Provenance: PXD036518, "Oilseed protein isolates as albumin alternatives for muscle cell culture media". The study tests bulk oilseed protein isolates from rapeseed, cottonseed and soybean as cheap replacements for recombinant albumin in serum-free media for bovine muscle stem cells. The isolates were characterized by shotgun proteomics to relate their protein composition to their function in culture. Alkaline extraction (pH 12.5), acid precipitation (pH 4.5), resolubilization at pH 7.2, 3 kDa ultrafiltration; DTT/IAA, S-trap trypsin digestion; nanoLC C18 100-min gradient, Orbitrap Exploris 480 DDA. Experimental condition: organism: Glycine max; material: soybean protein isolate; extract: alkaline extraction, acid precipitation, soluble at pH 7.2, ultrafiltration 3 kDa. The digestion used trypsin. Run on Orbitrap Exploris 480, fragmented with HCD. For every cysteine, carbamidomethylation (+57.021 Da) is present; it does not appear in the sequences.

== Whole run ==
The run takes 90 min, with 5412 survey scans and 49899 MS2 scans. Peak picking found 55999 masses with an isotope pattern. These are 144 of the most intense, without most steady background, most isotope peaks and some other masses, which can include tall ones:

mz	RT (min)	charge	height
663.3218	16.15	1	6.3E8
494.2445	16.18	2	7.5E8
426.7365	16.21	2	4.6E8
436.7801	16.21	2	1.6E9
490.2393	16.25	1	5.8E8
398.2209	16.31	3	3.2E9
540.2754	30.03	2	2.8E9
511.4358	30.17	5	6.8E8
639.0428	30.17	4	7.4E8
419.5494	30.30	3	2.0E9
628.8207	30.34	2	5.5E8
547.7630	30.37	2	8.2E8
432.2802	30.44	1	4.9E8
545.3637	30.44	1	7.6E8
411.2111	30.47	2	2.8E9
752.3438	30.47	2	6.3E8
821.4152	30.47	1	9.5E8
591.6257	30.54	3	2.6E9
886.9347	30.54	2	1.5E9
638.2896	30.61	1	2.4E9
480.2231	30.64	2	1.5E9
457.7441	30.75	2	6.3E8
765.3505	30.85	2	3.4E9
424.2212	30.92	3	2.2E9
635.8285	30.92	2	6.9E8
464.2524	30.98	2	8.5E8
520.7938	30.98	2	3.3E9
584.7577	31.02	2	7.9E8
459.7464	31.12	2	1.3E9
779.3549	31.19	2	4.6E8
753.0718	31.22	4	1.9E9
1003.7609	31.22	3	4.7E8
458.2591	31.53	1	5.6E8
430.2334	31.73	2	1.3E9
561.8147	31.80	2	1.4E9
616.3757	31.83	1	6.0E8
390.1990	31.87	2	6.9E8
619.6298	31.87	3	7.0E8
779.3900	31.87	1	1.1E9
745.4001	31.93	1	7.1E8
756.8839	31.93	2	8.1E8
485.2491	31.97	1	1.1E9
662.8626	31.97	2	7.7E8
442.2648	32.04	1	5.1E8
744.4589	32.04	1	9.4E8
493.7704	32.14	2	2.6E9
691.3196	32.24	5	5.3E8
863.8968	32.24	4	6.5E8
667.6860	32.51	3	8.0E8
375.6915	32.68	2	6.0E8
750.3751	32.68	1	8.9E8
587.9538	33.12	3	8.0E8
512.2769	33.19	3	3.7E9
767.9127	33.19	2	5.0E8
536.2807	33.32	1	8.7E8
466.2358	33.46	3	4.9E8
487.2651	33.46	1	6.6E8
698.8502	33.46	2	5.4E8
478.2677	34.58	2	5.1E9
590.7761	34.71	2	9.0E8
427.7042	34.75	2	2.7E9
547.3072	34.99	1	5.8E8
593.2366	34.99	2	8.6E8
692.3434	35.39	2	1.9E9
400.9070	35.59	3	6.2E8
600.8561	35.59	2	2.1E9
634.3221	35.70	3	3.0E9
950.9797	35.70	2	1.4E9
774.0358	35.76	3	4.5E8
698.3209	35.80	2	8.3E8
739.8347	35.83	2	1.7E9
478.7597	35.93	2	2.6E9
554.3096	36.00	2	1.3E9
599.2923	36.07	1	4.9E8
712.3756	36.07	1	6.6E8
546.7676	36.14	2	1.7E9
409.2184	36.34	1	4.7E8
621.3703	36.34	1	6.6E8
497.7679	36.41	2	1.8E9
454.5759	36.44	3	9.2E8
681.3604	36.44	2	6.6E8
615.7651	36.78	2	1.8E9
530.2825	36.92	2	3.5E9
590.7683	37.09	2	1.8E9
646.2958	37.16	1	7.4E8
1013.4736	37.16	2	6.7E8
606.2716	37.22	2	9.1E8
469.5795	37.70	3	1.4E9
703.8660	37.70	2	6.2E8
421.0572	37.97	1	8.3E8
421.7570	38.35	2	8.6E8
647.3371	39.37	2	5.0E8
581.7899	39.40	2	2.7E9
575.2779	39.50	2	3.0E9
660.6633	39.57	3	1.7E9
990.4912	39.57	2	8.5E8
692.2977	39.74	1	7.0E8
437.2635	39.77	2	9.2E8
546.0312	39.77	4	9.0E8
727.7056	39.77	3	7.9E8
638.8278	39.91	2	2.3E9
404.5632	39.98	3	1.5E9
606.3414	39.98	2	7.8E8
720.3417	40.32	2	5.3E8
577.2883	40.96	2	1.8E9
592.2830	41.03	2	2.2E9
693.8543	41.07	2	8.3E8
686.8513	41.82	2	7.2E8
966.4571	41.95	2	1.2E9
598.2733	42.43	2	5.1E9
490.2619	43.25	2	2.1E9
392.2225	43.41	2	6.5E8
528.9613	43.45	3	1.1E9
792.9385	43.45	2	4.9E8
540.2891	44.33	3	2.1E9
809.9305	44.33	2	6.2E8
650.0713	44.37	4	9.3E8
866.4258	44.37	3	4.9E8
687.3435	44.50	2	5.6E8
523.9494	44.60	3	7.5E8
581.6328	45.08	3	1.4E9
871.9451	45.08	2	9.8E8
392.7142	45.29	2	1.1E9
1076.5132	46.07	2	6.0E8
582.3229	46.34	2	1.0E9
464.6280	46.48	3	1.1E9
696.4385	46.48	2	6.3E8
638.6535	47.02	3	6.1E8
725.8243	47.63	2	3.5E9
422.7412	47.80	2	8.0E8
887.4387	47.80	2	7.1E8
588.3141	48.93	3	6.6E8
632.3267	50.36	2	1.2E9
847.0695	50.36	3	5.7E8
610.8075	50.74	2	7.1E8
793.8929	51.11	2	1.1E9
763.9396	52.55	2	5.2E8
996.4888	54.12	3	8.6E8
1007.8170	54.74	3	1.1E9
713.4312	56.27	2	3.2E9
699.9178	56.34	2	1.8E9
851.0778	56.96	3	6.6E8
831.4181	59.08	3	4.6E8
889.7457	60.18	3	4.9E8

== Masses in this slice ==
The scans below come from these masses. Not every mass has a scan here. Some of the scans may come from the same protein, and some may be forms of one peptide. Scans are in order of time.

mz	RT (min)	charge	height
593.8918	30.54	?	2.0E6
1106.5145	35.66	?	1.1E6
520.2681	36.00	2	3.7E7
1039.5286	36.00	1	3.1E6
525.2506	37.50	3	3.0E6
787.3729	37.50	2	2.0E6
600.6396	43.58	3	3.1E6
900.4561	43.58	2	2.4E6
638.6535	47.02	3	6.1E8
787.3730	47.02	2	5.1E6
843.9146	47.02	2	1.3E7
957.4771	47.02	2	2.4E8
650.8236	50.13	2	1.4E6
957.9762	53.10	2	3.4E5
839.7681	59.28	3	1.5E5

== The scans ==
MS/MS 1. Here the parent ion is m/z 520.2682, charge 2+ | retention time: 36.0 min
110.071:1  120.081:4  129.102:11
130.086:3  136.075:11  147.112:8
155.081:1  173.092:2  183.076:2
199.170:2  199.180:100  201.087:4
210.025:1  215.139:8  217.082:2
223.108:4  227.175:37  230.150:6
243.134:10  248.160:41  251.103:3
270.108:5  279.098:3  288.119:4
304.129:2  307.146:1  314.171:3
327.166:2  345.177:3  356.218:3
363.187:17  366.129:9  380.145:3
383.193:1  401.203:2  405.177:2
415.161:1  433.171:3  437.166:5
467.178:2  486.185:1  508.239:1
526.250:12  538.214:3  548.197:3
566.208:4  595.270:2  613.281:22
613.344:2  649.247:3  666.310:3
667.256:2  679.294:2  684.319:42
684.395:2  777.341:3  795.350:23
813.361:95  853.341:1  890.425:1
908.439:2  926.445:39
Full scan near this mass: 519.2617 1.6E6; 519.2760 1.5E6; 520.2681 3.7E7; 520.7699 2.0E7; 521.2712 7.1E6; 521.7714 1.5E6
Matched peaks: y1 (147.112); y2 (248.160); y3 (363.187); y4 (526.250); y5 (613.281); y5++ (307.146); y6 (684.319); y7 (813.361); y8 (926.445); b2 (227.175); b3 (356.218); y1-H2O (129.102); y1-NH3 (130.086); y2-H2O (230.150); y3-H2O (345.177); y4-H2O (508.239); y5-H2O (595.270); y6-H2O (666.310); y7-H2O (795.350); y8-H2O (908.439); a2 (199.180); internal-EA-CO (173.092); internal-EA-H2O (183.076); internal-EA (201.087); internal-LE-CO (215.139); internal-DT (217.082); internal-SY-CO (223.108); internal-LE (243.134); internal-SY (251.103); internal-EAS-H2O (270.108); internal-YD (279.098); internal-EAS (288.119); internal-LEA (314.171); internal-SYD (366.129); internal-YDT (380.145); internal-LEAS (401.203); internal-ASYD (437.166); internal-SYDT (467.178); immonium Y (136.075)
Sequence: ILEASYDTK
Confidence: 0.99
From: Beta-conglycinin alpha subunit 1 (CG-3, P0DO16) (or a close relative)

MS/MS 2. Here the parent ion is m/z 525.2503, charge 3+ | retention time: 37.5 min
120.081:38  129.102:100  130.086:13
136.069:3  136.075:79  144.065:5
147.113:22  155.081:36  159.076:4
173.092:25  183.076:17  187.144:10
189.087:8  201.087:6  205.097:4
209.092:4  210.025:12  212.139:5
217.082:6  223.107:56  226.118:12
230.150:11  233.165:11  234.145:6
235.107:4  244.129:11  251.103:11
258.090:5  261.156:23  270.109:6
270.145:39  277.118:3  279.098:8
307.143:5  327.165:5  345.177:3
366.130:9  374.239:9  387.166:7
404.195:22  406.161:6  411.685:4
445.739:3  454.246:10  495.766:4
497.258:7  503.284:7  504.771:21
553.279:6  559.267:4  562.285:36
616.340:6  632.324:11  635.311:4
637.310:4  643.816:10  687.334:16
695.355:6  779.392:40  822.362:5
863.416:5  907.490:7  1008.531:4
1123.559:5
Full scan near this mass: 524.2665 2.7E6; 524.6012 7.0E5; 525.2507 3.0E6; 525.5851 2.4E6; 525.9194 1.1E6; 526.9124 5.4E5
Matched peaks: y1 (147.113); y2 (261.156); y3 (374.239); y4 (503.284); y5 (632.324); y6 (779.392); y7 (907.490); y7++ (454.246); y8 (1008.531); y8++ (504.771); y9 (1123.559); y9++ (562.285); y10++ (643.816); y11++ (687.334); b2 (201.087); y1-H2O (129.102); y1-NH3 (130.086); y2-NH3 (244.129); y7-NH3++ (445.739); y8-H2O++ (495.766); y9-H2O++ (553.279); b2-H2O (183.076); b3-H2O (270.109); a2 (173.092); internal-AS (159.076); internal-DT-CO (189.087); internal-TK-H2O (212.139); internal-DT (217.082); internal-SY-CO (223.107); internal-TK (230.150); internal-SY (251.103); internal-FE (277.118); internal-YD (279.098); internal-DTK-H2O (327.165); internal-DTK (345.177); internal-SYD (366.130); internal-FEE (406.161); immonium F (120.081); immonium Y (136.075)
Sequence: EASYDTKFEEINK
Confidence: 0.99
From: Beta-conglycinin alpha subunit 1 (CG-3, P0DO16) (or a close relative)

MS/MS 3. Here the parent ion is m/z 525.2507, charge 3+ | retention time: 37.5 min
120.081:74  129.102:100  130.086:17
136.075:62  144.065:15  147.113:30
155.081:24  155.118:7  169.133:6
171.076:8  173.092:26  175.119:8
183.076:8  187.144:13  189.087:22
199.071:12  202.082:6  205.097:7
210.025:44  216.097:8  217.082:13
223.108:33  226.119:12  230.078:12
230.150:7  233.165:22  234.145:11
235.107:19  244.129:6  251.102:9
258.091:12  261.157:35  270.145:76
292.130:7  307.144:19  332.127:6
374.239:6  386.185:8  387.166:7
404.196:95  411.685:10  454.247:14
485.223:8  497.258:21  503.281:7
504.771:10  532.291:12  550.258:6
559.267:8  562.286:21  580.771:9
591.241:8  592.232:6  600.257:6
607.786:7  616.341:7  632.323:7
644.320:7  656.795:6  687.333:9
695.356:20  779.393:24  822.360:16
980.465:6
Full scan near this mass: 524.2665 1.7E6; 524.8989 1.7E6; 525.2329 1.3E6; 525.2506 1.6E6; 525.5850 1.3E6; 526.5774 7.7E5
Same precursor as scan 2 and at about the same time. The peaks in common include that scan's y3, y4, y5, y6, y7++, y8++, y9++ and y11++.
Matched peaks: y1 (147.113); y2 (261.157); y3 (374.239); y4 (503.281); y5 (632.323); y6 (779.393); y7++ (454.247); y8++ (504.771); y9++ (562.286); y11++ (687.333); y1-H2O (129.102); y1-NH3 (130.086); y2-NH3 (244.129); b2-H2O (183.076); a2 (173.092); immonium F (120.081); immonium Y (136.075)
Sequence: EASYDTKFEEINK
Confidence: 0.99
From: Beta-conglycinin alpha subunit 1 (CG-3, P0DO16) (or a close relative)

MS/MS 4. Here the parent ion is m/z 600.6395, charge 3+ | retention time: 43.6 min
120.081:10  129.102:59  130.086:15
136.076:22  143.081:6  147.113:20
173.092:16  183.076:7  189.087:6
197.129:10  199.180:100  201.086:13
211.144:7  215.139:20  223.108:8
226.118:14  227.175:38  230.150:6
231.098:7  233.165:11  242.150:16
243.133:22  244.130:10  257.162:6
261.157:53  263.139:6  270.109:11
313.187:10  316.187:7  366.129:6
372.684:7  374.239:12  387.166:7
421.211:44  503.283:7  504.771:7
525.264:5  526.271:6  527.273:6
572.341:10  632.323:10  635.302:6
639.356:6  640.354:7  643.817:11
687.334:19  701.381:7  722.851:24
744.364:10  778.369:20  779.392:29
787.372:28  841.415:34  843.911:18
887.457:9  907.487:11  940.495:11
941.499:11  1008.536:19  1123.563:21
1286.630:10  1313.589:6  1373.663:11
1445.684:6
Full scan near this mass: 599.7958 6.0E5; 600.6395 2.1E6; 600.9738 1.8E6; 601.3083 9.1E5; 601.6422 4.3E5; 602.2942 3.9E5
Against scan 3, this peptide measures about 226.17 Da heavier. The peaks in common include scan 3's y1, y2, y3, y4, y5, y6, y8++ and y11++.
Matched peaks: y1 (147.113); y2 (261.157); y3 (374.239); y4 (503.283); y5 (632.323); y6 (779.392); y7 (907.487); y8 (1008.536); y8++ (504.771); y9 (1123.563); y10 (1286.630); y10++ (643.817); y11 (1373.663); y11++ (687.334); y12++ (722.851); y13++ (787.372); y14++ (843.911); b2 (227.175); y1-H2O (129.102); y1-NH3 (130.086); y2-NH3 (244.130); y10-NH3++ (635.302); y13-H2O++ (778.369); a2 (199.180); internal-EA-CO (173.092); internal-EA-H2O (183.076); internal-EA (201.086); internal-LE-CO (215.139); internal-TK (230.150); internal-LE (243.133); internal-SYD (366.129); immonium F (120.081); immonium Y (136.076)
Sequence: ILEASYDTKFEEINK
Confidence: 0.99
From: Beta-conglycinin alpha subunit 1 (CG-3, P0DO16) (or a close relative)

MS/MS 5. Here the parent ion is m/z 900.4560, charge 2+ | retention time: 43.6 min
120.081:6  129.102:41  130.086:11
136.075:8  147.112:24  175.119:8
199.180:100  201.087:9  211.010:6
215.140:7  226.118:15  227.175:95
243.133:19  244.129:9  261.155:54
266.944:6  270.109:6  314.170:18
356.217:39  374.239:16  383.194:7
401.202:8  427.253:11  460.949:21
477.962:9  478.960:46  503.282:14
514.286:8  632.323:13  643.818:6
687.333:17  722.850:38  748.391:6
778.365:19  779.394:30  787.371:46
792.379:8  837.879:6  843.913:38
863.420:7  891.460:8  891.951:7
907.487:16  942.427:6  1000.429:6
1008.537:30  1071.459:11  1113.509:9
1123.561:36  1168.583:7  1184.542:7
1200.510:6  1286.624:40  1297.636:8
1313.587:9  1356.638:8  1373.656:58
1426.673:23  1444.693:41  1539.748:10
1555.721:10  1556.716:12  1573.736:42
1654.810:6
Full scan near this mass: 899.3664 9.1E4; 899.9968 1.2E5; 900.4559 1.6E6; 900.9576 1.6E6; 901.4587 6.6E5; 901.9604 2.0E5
Same neutral mass as scan 4, at another charge and at about the same time. Recurring here: that scan's y9, y10, y10++, y11, y11++, y12++, y13++ and y14++.
Matched peaks: y1 (147.112); y2 (261.155); y3 (374.239); y4 (503.282); y5 (632.323); y6 (779.394); y7 (907.487); y8 (1008.537); y9 (1123.561); y10 (1286.624); y10++ (643.818); y11 (1373.656); y11++ (687.333); y12 (1444.693); y12++ (722.850); y13 (1573.736); y13++ (787.371); y14++ (843.913); b2 (227.175); b3 (356.217); b4 (427.253); b5 (514.286); b7 (792.379); b10 (1168.583); b11 (1297.636); b12 (1426.673); b13 (1539.748); y1-H2O (129.102); y1-NH3 (130.086); y2-NH3 (244.129); y11-NH3 (1356.638); y13-H2O (1555.721); y13-NH3 (1556.716); y13-H2O++ (778.365); a2 (199.180); internal-EA (201.087); internal-LE-CO (215.140); internal-LE (243.133); internal-LEA (314.170); internal-LEAS (401.202); immonium F (120.081); immonium Y (136.075)
Sequence: ILEASYDTKFEEINK
Confidence: 0.99
From: Beta-conglycinin alpha subunit 1 (CG-3, P0DO16) (or a close relative)

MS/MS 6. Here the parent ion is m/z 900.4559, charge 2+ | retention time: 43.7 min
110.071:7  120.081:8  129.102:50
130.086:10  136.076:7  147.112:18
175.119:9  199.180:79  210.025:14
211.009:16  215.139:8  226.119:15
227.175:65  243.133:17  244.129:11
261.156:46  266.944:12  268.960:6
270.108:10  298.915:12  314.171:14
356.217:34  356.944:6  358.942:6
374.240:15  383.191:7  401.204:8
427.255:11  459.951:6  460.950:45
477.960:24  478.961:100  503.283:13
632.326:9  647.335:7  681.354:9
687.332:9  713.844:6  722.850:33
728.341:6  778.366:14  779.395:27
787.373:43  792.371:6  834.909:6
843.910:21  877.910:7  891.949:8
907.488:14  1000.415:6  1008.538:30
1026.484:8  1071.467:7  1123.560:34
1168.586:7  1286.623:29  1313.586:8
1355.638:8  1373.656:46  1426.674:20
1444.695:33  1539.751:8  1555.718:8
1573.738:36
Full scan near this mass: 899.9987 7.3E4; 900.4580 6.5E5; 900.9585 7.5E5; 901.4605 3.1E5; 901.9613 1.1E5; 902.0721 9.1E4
Same precursor as scan 5 and at about the same time. Shared peaks include that scan's y10, y11, y11++, y12, y12++, y13, y13++ and y14++.
Matched peaks: y1 (147.112); y2 (261.156); y3 (374.240); y4 (503.283); y5 (632.326); y6 (779.395); y7 (907.488); y8 (1008.538); y9 (1123.560); y10 (1286.623); y11 (1373.656); y11++ (687.332); y12 (1444.695); y12++ (722.850); y13 (1573.738); y13++ (787.373); y14++ (843.910); b2 (227.175); b3 (356.217); b4 (427.255); b7 (792.371); b10 (1168.586); b12 (1426.674); b12++ (713.844); b13 (1539.751); y1-H2O (129.102); y1-NH3 (130.086); y2-NH3 (244.129); y11-H2O (1355.638); y13-H2O (1555.718); y13-H2O++ (778.366); y14-H2O++ (834.909); a2 (199.180); prec-NH3++ (891.949); internal-LE-CO (215.139); internal-LE (243.133); internal-LEA (314.171); internal-LEAS (401.204); immonium F (120.081); immonium Y (136.076)
Sequence: ILEASYDTKFEEINK
Confidence: 0.99
From: Beta-conglycinin alpha subunit 1 (CG-3, P0DO16) (or a close relative)

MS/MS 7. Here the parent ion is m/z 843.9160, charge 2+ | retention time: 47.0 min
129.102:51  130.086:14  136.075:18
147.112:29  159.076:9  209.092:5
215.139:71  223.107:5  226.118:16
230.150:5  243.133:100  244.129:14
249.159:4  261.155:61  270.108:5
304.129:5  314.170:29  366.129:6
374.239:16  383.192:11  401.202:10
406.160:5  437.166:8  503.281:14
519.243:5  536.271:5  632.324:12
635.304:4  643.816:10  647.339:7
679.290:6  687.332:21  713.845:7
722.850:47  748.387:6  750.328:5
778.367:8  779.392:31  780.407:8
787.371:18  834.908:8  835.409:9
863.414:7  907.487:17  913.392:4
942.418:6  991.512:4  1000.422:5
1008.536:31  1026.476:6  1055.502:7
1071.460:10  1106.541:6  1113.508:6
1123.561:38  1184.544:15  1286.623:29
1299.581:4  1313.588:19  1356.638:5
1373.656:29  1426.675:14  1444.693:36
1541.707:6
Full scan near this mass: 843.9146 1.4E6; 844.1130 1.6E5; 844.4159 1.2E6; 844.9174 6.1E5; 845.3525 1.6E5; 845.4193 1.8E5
Against scan 4, this peptide measures about 113.08 Da lighter. The peaks in common include scan 4's y8, y9, y10, y10++, y11, y11++, y12++ and y13++.
Matched peaks: y1 (147.112); y2 (261.155); y3 (374.239); y4 (503.281); y5 (632.324); y6 (779.392); y7 (907.487); y8 (1008.536); y9 (1123.561); y10 (1286.623); y10++ (643.816); y11 (1373.656); y11++ (687.332); y12 (1444.693); y12++ (722.850); y13++ (787.371); b2 (243.133); b3 (314.170); b4 (401.202); b6 (679.290); b9 (1055.502); b10 (1184.544); b11 (1313.588); b12 (1426.675); b12++ (713.845); y1-H2O (129.102); y1-NH3 (130.086); y2-NH3 (244.129); y8-NH3 (991.512); y9-NH3 (1106.541); y10-NH3++ (635.304); y11-NH3 (1356.638); y13-H2O++ (778.367); b4-H2O (383.192); a2 (215.139); prec-H2O++ (834.908); internal-AS (159.076); internal-TK (230.150); internal-SYD (366.129); internal-FEE (406.160); internal-ASYD (437.166); internal-FEEI (519.243); immonium Y (136.075); prec-H2O++ isotope (835.409)
Sequence: LEASYDTKFEEINK
Confidence: 0.99
From: Beta-conglycinin alpha subunit 1 (CG-3, P0DO16) (or a close relative)

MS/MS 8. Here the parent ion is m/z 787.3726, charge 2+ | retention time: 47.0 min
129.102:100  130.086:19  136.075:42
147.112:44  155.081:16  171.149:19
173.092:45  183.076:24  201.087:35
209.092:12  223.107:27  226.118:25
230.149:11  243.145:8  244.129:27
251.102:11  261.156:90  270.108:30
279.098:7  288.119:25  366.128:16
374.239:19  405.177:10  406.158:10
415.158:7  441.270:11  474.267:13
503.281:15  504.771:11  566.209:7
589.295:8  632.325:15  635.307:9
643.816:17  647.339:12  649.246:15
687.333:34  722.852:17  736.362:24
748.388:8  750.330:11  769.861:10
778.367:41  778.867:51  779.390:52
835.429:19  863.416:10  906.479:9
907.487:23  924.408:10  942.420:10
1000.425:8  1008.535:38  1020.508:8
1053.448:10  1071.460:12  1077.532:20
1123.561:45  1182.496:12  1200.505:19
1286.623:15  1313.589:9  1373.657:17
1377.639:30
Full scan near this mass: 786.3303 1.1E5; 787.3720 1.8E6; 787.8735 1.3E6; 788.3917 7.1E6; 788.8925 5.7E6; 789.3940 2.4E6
Same neutral mass as scan 3, in a different charge state, but 9 min later. Shared peaks include that scan's y1, y2, y3, y4, y5, y6, y8++ and y11++.
Matched peaks: y1 (147.112); y2 (261.156); y3 (374.239); y4 (503.281); y5 (632.325); y6 (779.390); y7 (907.487); y8 (1008.535); y8++ (504.771); y9 (1123.561); y10 (1286.623); y10++ (643.816); y11 (1373.657); y11++ (687.333); y12++ (722.852); b2 (201.087); b3 (288.119); b5 (566.209); b8 (942.420); b9 (1071.460); b10 (1200.505); b11 (1313.589); y1-H2O (129.102); y1-NH3 (130.086); y2-H2O (243.145); y2-NH3 (244.129); y10-NH3++ (635.307); b2-H2O (183.076); b3-H2O (270.108); b6-H2O (649.246); b8-H2O (924.408); b9-H2O (1053.448); b10-H2O (1182.496); a2 (173.092); prec-H2O++ (778.367); internal-SY-CO (223.107); internal-TK (230.149); internal-SY (251.102); internal-YD (279.098); internal-SYD (366.128); internal-FEE (406.158); immonium Y (136.075); prec-H2O++ isotope (778.867)
Sequence: EASYDTKFEEINK
Confidence: 0.99
From: Beta-conglycinin alpha subunit 1 (CG-3, P0DO16) (or a close relative)

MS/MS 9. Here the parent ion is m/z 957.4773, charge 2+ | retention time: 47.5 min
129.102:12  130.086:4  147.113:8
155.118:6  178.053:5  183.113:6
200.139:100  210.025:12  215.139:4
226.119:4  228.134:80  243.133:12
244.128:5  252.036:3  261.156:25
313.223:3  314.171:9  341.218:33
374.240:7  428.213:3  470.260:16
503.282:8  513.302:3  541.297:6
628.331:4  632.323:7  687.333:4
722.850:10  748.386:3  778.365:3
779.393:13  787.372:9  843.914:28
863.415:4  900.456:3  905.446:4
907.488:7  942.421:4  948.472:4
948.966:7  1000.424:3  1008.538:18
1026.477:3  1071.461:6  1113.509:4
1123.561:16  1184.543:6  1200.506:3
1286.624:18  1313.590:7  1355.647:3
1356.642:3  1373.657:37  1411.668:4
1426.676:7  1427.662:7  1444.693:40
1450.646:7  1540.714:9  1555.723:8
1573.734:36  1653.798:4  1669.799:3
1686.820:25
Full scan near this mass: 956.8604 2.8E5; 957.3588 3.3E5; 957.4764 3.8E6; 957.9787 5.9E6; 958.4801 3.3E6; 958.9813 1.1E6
Compared with scan 5, this peptide measures about 114.04 Da heavier. The peaks in common include scan 5's y10, y11, y11++, y12, y12++, y13, y13++ and y14++. Moved by the same mass: scan 5's b2 to 341.218 (b3 here), b3 to 470.260 (b4 here), b4 to 541.297 (b5 here), b5 to 628.331 (b6 here), b11 to 1411.668 (b12 here).
Matched peaks: y1 (147.113); y2 (261.156); y3 (374.240); y4 (503.282); y5 (632.323); y6 (779.393); y7 (907.488); y8 (1008.538); y9 (1123.561); y10 (1286.624); y11 (1373.657); y11++ (687.333); y12 (1444.693); y12++ (722.850); y13 (1573.734); y13++ (787.372); y14 (1686.820); y14++ (843.914); y15++ (900.456); b2 (228.134); b3 (341.218); b4 (470.260); b5 (541.297); b6 (628.331); b12 (1411.668); b13 (1540.714); b14 (1653.798); y1-H2O (129.102); y1-NH3 (130.086); y2-NH3 (244.128); y11-H2O (1355.647); y11-NH3 (1356.642); y12-H2O (1426.676); y12-NH3 (1427.662); y13-H2O (1555.723); y13-H2O++ (778.365); y14-NH3 (1669.799); a2 (200.139); a3 (313.223); a5 (513.302); prec-H2O++ (948.472); prec-NH3++ (948.966); internal-LE-CO (215.139); internal-LE (243.133); internal-LEA (314.171)
Sequence: NILEASYDTKFEEINK
Confidence: 0.99
From: Beta-conglycinin alpha subunit 1 (CG-3, P0DO16) (or a close relative)

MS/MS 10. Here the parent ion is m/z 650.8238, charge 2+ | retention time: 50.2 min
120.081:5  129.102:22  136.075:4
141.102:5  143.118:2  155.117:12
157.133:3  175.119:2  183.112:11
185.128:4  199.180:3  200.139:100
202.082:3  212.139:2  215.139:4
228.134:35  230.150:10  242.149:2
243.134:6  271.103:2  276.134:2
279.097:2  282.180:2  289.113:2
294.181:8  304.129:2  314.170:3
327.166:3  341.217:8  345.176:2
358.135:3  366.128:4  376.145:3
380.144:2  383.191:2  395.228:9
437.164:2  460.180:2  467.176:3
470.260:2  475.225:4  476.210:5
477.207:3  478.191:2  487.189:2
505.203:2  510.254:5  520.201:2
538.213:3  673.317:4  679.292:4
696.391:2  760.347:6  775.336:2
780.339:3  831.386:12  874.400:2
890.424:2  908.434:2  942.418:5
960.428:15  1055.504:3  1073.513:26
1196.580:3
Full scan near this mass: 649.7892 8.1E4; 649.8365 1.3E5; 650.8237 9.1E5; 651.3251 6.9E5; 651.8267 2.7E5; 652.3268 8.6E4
Compared with scan 9, the neutral mass is about 613.31 Da lighter. The peaks in common include that scan's b2, b3 and b4. Shifted by that mass: that scan's y7 to 294.181 (y2 here), y8 to 395.228 (y3 here), y9 to 510.254 (y4 here), y10 to 673.317 (y5 here), y11 to 760.347 (y6 here).
Matched peaks: y2 (294.181); y3 (395.228); y4 (510.254); y5 (673.317); y6 (760.347); y7 (831.386); y8 (960.428); y9 (1073.513); b2 (228.134); b3 (341.217); b4 (470.260); y8-H2O (942.418); y9-H2O (1055.504); a2 (200.139); internal-TK-H2O (212.139); internal-LE-CO (215.139); internal-TK (230.150); internal-LE (243.134); internal-YD (279.097); internal-LEA (314.170); internal-DTK-H2O (327.166); internal-DTK (345.176); internal-SYD (366.128); internal-YDT (380.144); internal-ASYD (437.164); internal-SYDT (467.176); immonium F (120.081); immonium Y (136.075)
Sequence: NILEASYDTKF
Confidence: 0.99
From: Beta-conglycinin alpha subunit 1 (CG-3, P0DO16) (or a close relative)

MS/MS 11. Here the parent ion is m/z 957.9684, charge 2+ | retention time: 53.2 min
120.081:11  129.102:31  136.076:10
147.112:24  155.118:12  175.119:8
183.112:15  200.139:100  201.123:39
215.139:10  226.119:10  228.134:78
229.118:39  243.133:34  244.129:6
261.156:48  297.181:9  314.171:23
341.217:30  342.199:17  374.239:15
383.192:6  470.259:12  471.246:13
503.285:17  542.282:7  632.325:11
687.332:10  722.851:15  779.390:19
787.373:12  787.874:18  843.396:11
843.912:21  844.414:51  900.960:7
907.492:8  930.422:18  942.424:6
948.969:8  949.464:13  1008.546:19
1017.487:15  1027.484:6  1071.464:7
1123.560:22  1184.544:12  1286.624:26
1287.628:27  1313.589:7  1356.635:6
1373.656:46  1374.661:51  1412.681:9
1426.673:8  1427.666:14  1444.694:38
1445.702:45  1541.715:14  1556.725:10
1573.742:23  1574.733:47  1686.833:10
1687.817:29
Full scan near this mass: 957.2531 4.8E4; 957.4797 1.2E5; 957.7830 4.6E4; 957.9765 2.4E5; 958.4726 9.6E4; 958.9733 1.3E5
Compared with scan 9, the neutral mass is about 0.98 Da heavier. Recurring here: that scan's y11, y11++, y12, y12++, y13, y13++, y14 and y14++. Moved by the same mass: that scan's b2 to 229.118, b3 to 342.199, b4 to 471.246, b5 to 542.282, b13 to 1541.715.
Matched peaks: y1 (147.112); y2 (261.156); y3 (374.239); y4 (503.285); y5 (632.325); y6 (779.390); y7 (907.492); y8 (1008.546); y9 (1123.560); y10 (1286.624); y11 (1373.656); y11++ (687.332); y12 (1444.694); y12++ (722.851); y13 (1573.742); y13++ (787.373); y14 (1686.833); y14++ (843.912); b2 (229.118); b3 (342.199); b4 (471.246); b5 (542.282); b13 (1541.715); y1-H2O (129.102); y2-NH3 (244.129); y11-NH3 (1356.635); y12-H2O (1426.673); y12-NH3 (1427.666); y13-NH3 (1556.725); a2 (201.123); prec-H2O++ (948.969); prec-NH3++ (949.464); internal-IN-CO (200.139); internal-LE-CO (215.139); internal-IN (228.134); internal-LE (243.133); internal-LEA (314.171); immonium F (120.081); immonium Y (136.076); y13++ isotope (787.874); y10 isotope (1287.628); y11 isotope (1374.661); y12 isotope (1445.702)
Sequence: N[Deamidated]ILEASYDTKFEEINK
Confidence: 0.90
From: Beta-conglycinin alpha subunit 1 (CG-3, P0DO16) (or a close relative)

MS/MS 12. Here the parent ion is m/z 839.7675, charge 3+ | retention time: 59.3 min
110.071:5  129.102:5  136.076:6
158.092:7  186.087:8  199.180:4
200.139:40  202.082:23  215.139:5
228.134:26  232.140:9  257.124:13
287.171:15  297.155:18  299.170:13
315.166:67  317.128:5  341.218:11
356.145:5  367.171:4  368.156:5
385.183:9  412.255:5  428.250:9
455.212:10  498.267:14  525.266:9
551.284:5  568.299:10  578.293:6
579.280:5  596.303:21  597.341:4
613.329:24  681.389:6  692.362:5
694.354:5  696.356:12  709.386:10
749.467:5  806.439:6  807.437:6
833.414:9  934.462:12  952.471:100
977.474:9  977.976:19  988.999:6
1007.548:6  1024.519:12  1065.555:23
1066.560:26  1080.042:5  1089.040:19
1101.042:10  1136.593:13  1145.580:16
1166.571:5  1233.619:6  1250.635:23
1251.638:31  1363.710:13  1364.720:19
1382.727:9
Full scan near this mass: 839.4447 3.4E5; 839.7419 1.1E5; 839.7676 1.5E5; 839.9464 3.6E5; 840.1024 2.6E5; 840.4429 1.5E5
Compared with scan 9, this peptide measures about 603.34 Da heavier. Recurring here: that scan's b2 and b3. Moved by the same mass, divided by the ion's charge: that scan's y6 to 1382.727 (y11 here), y11++ to 988.999 (y16++ here), y12++ to 1024.519 (y17++ here), y13++ to 1089.040 (y18++ here), y14++ to 1145.580 (y19++ here).
Matched peaks: y6 (749.467); y11 (1382.727); y13++ (806.439); y16++ (988.999); y17++ (1024.519); y18++ (1089.040); y19++ (1145.580); b2 (228.134); b3 (341.218); y1-NH3 (158.092); y11-H2O (1364.720); y18-H2O++ (1080.042); a2 (200.139); immonium Y (136.076)
Sequence: NILEASYDTKFEEIN[Deamidated]KVLFSR
Confidence: 0.85
Runners-up: something else (0.15)
From: Beta-conglycinin alpha subunit 1 (CG-3, P0DO16)

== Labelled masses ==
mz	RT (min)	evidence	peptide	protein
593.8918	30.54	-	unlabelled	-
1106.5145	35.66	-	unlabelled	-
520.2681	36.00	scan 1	ILEASYDTK	CG-3 (or a close relative)
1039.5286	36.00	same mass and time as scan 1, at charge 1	ILEASYDTK	CG-3 (or a close relative)
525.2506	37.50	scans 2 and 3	EASYDTKFEEINK	CG-3 (or a close relative)
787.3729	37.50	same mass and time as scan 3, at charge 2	EASYDTKFEEINK	CG-3 (or a close relative)
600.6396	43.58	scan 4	ILEASYDTKFEEINK	CG-3 (or a close relative)
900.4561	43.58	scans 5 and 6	ILEASYDTKFEEINK	CG-3 (or a close relative)
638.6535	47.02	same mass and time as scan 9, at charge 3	NILEASYDTKFEEINK	CG-3 (or a close relative)
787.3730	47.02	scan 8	EASYDTKFEEINK	CG-3 (or a close relative)
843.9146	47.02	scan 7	LEASYDTKFEEINK	CG-3 (or a close relative)
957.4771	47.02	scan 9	NILEASYDTKFEEINK	CG-3 (or a close relative)
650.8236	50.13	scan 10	NILEASYDTKF	CG-3 (or a close relative)
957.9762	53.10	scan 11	N[Deamidated]ILEASYDTKFEEINK	CG-3 (or a close relative)
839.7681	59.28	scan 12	NILEASYDTKFEEIN[Deamidated]KVLFSR	CG-3

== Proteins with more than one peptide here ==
- Scans 1, 2, 3, 4, 5, 6, 7, 8, 9, 10, 11 and 12: 7 peptides of Beta-conglycinin alpha subunit 1 (CG-3, P0DO16). These scans cover residues 340-360 of its 605 residues. 6 of the peptides could also come from a close relative.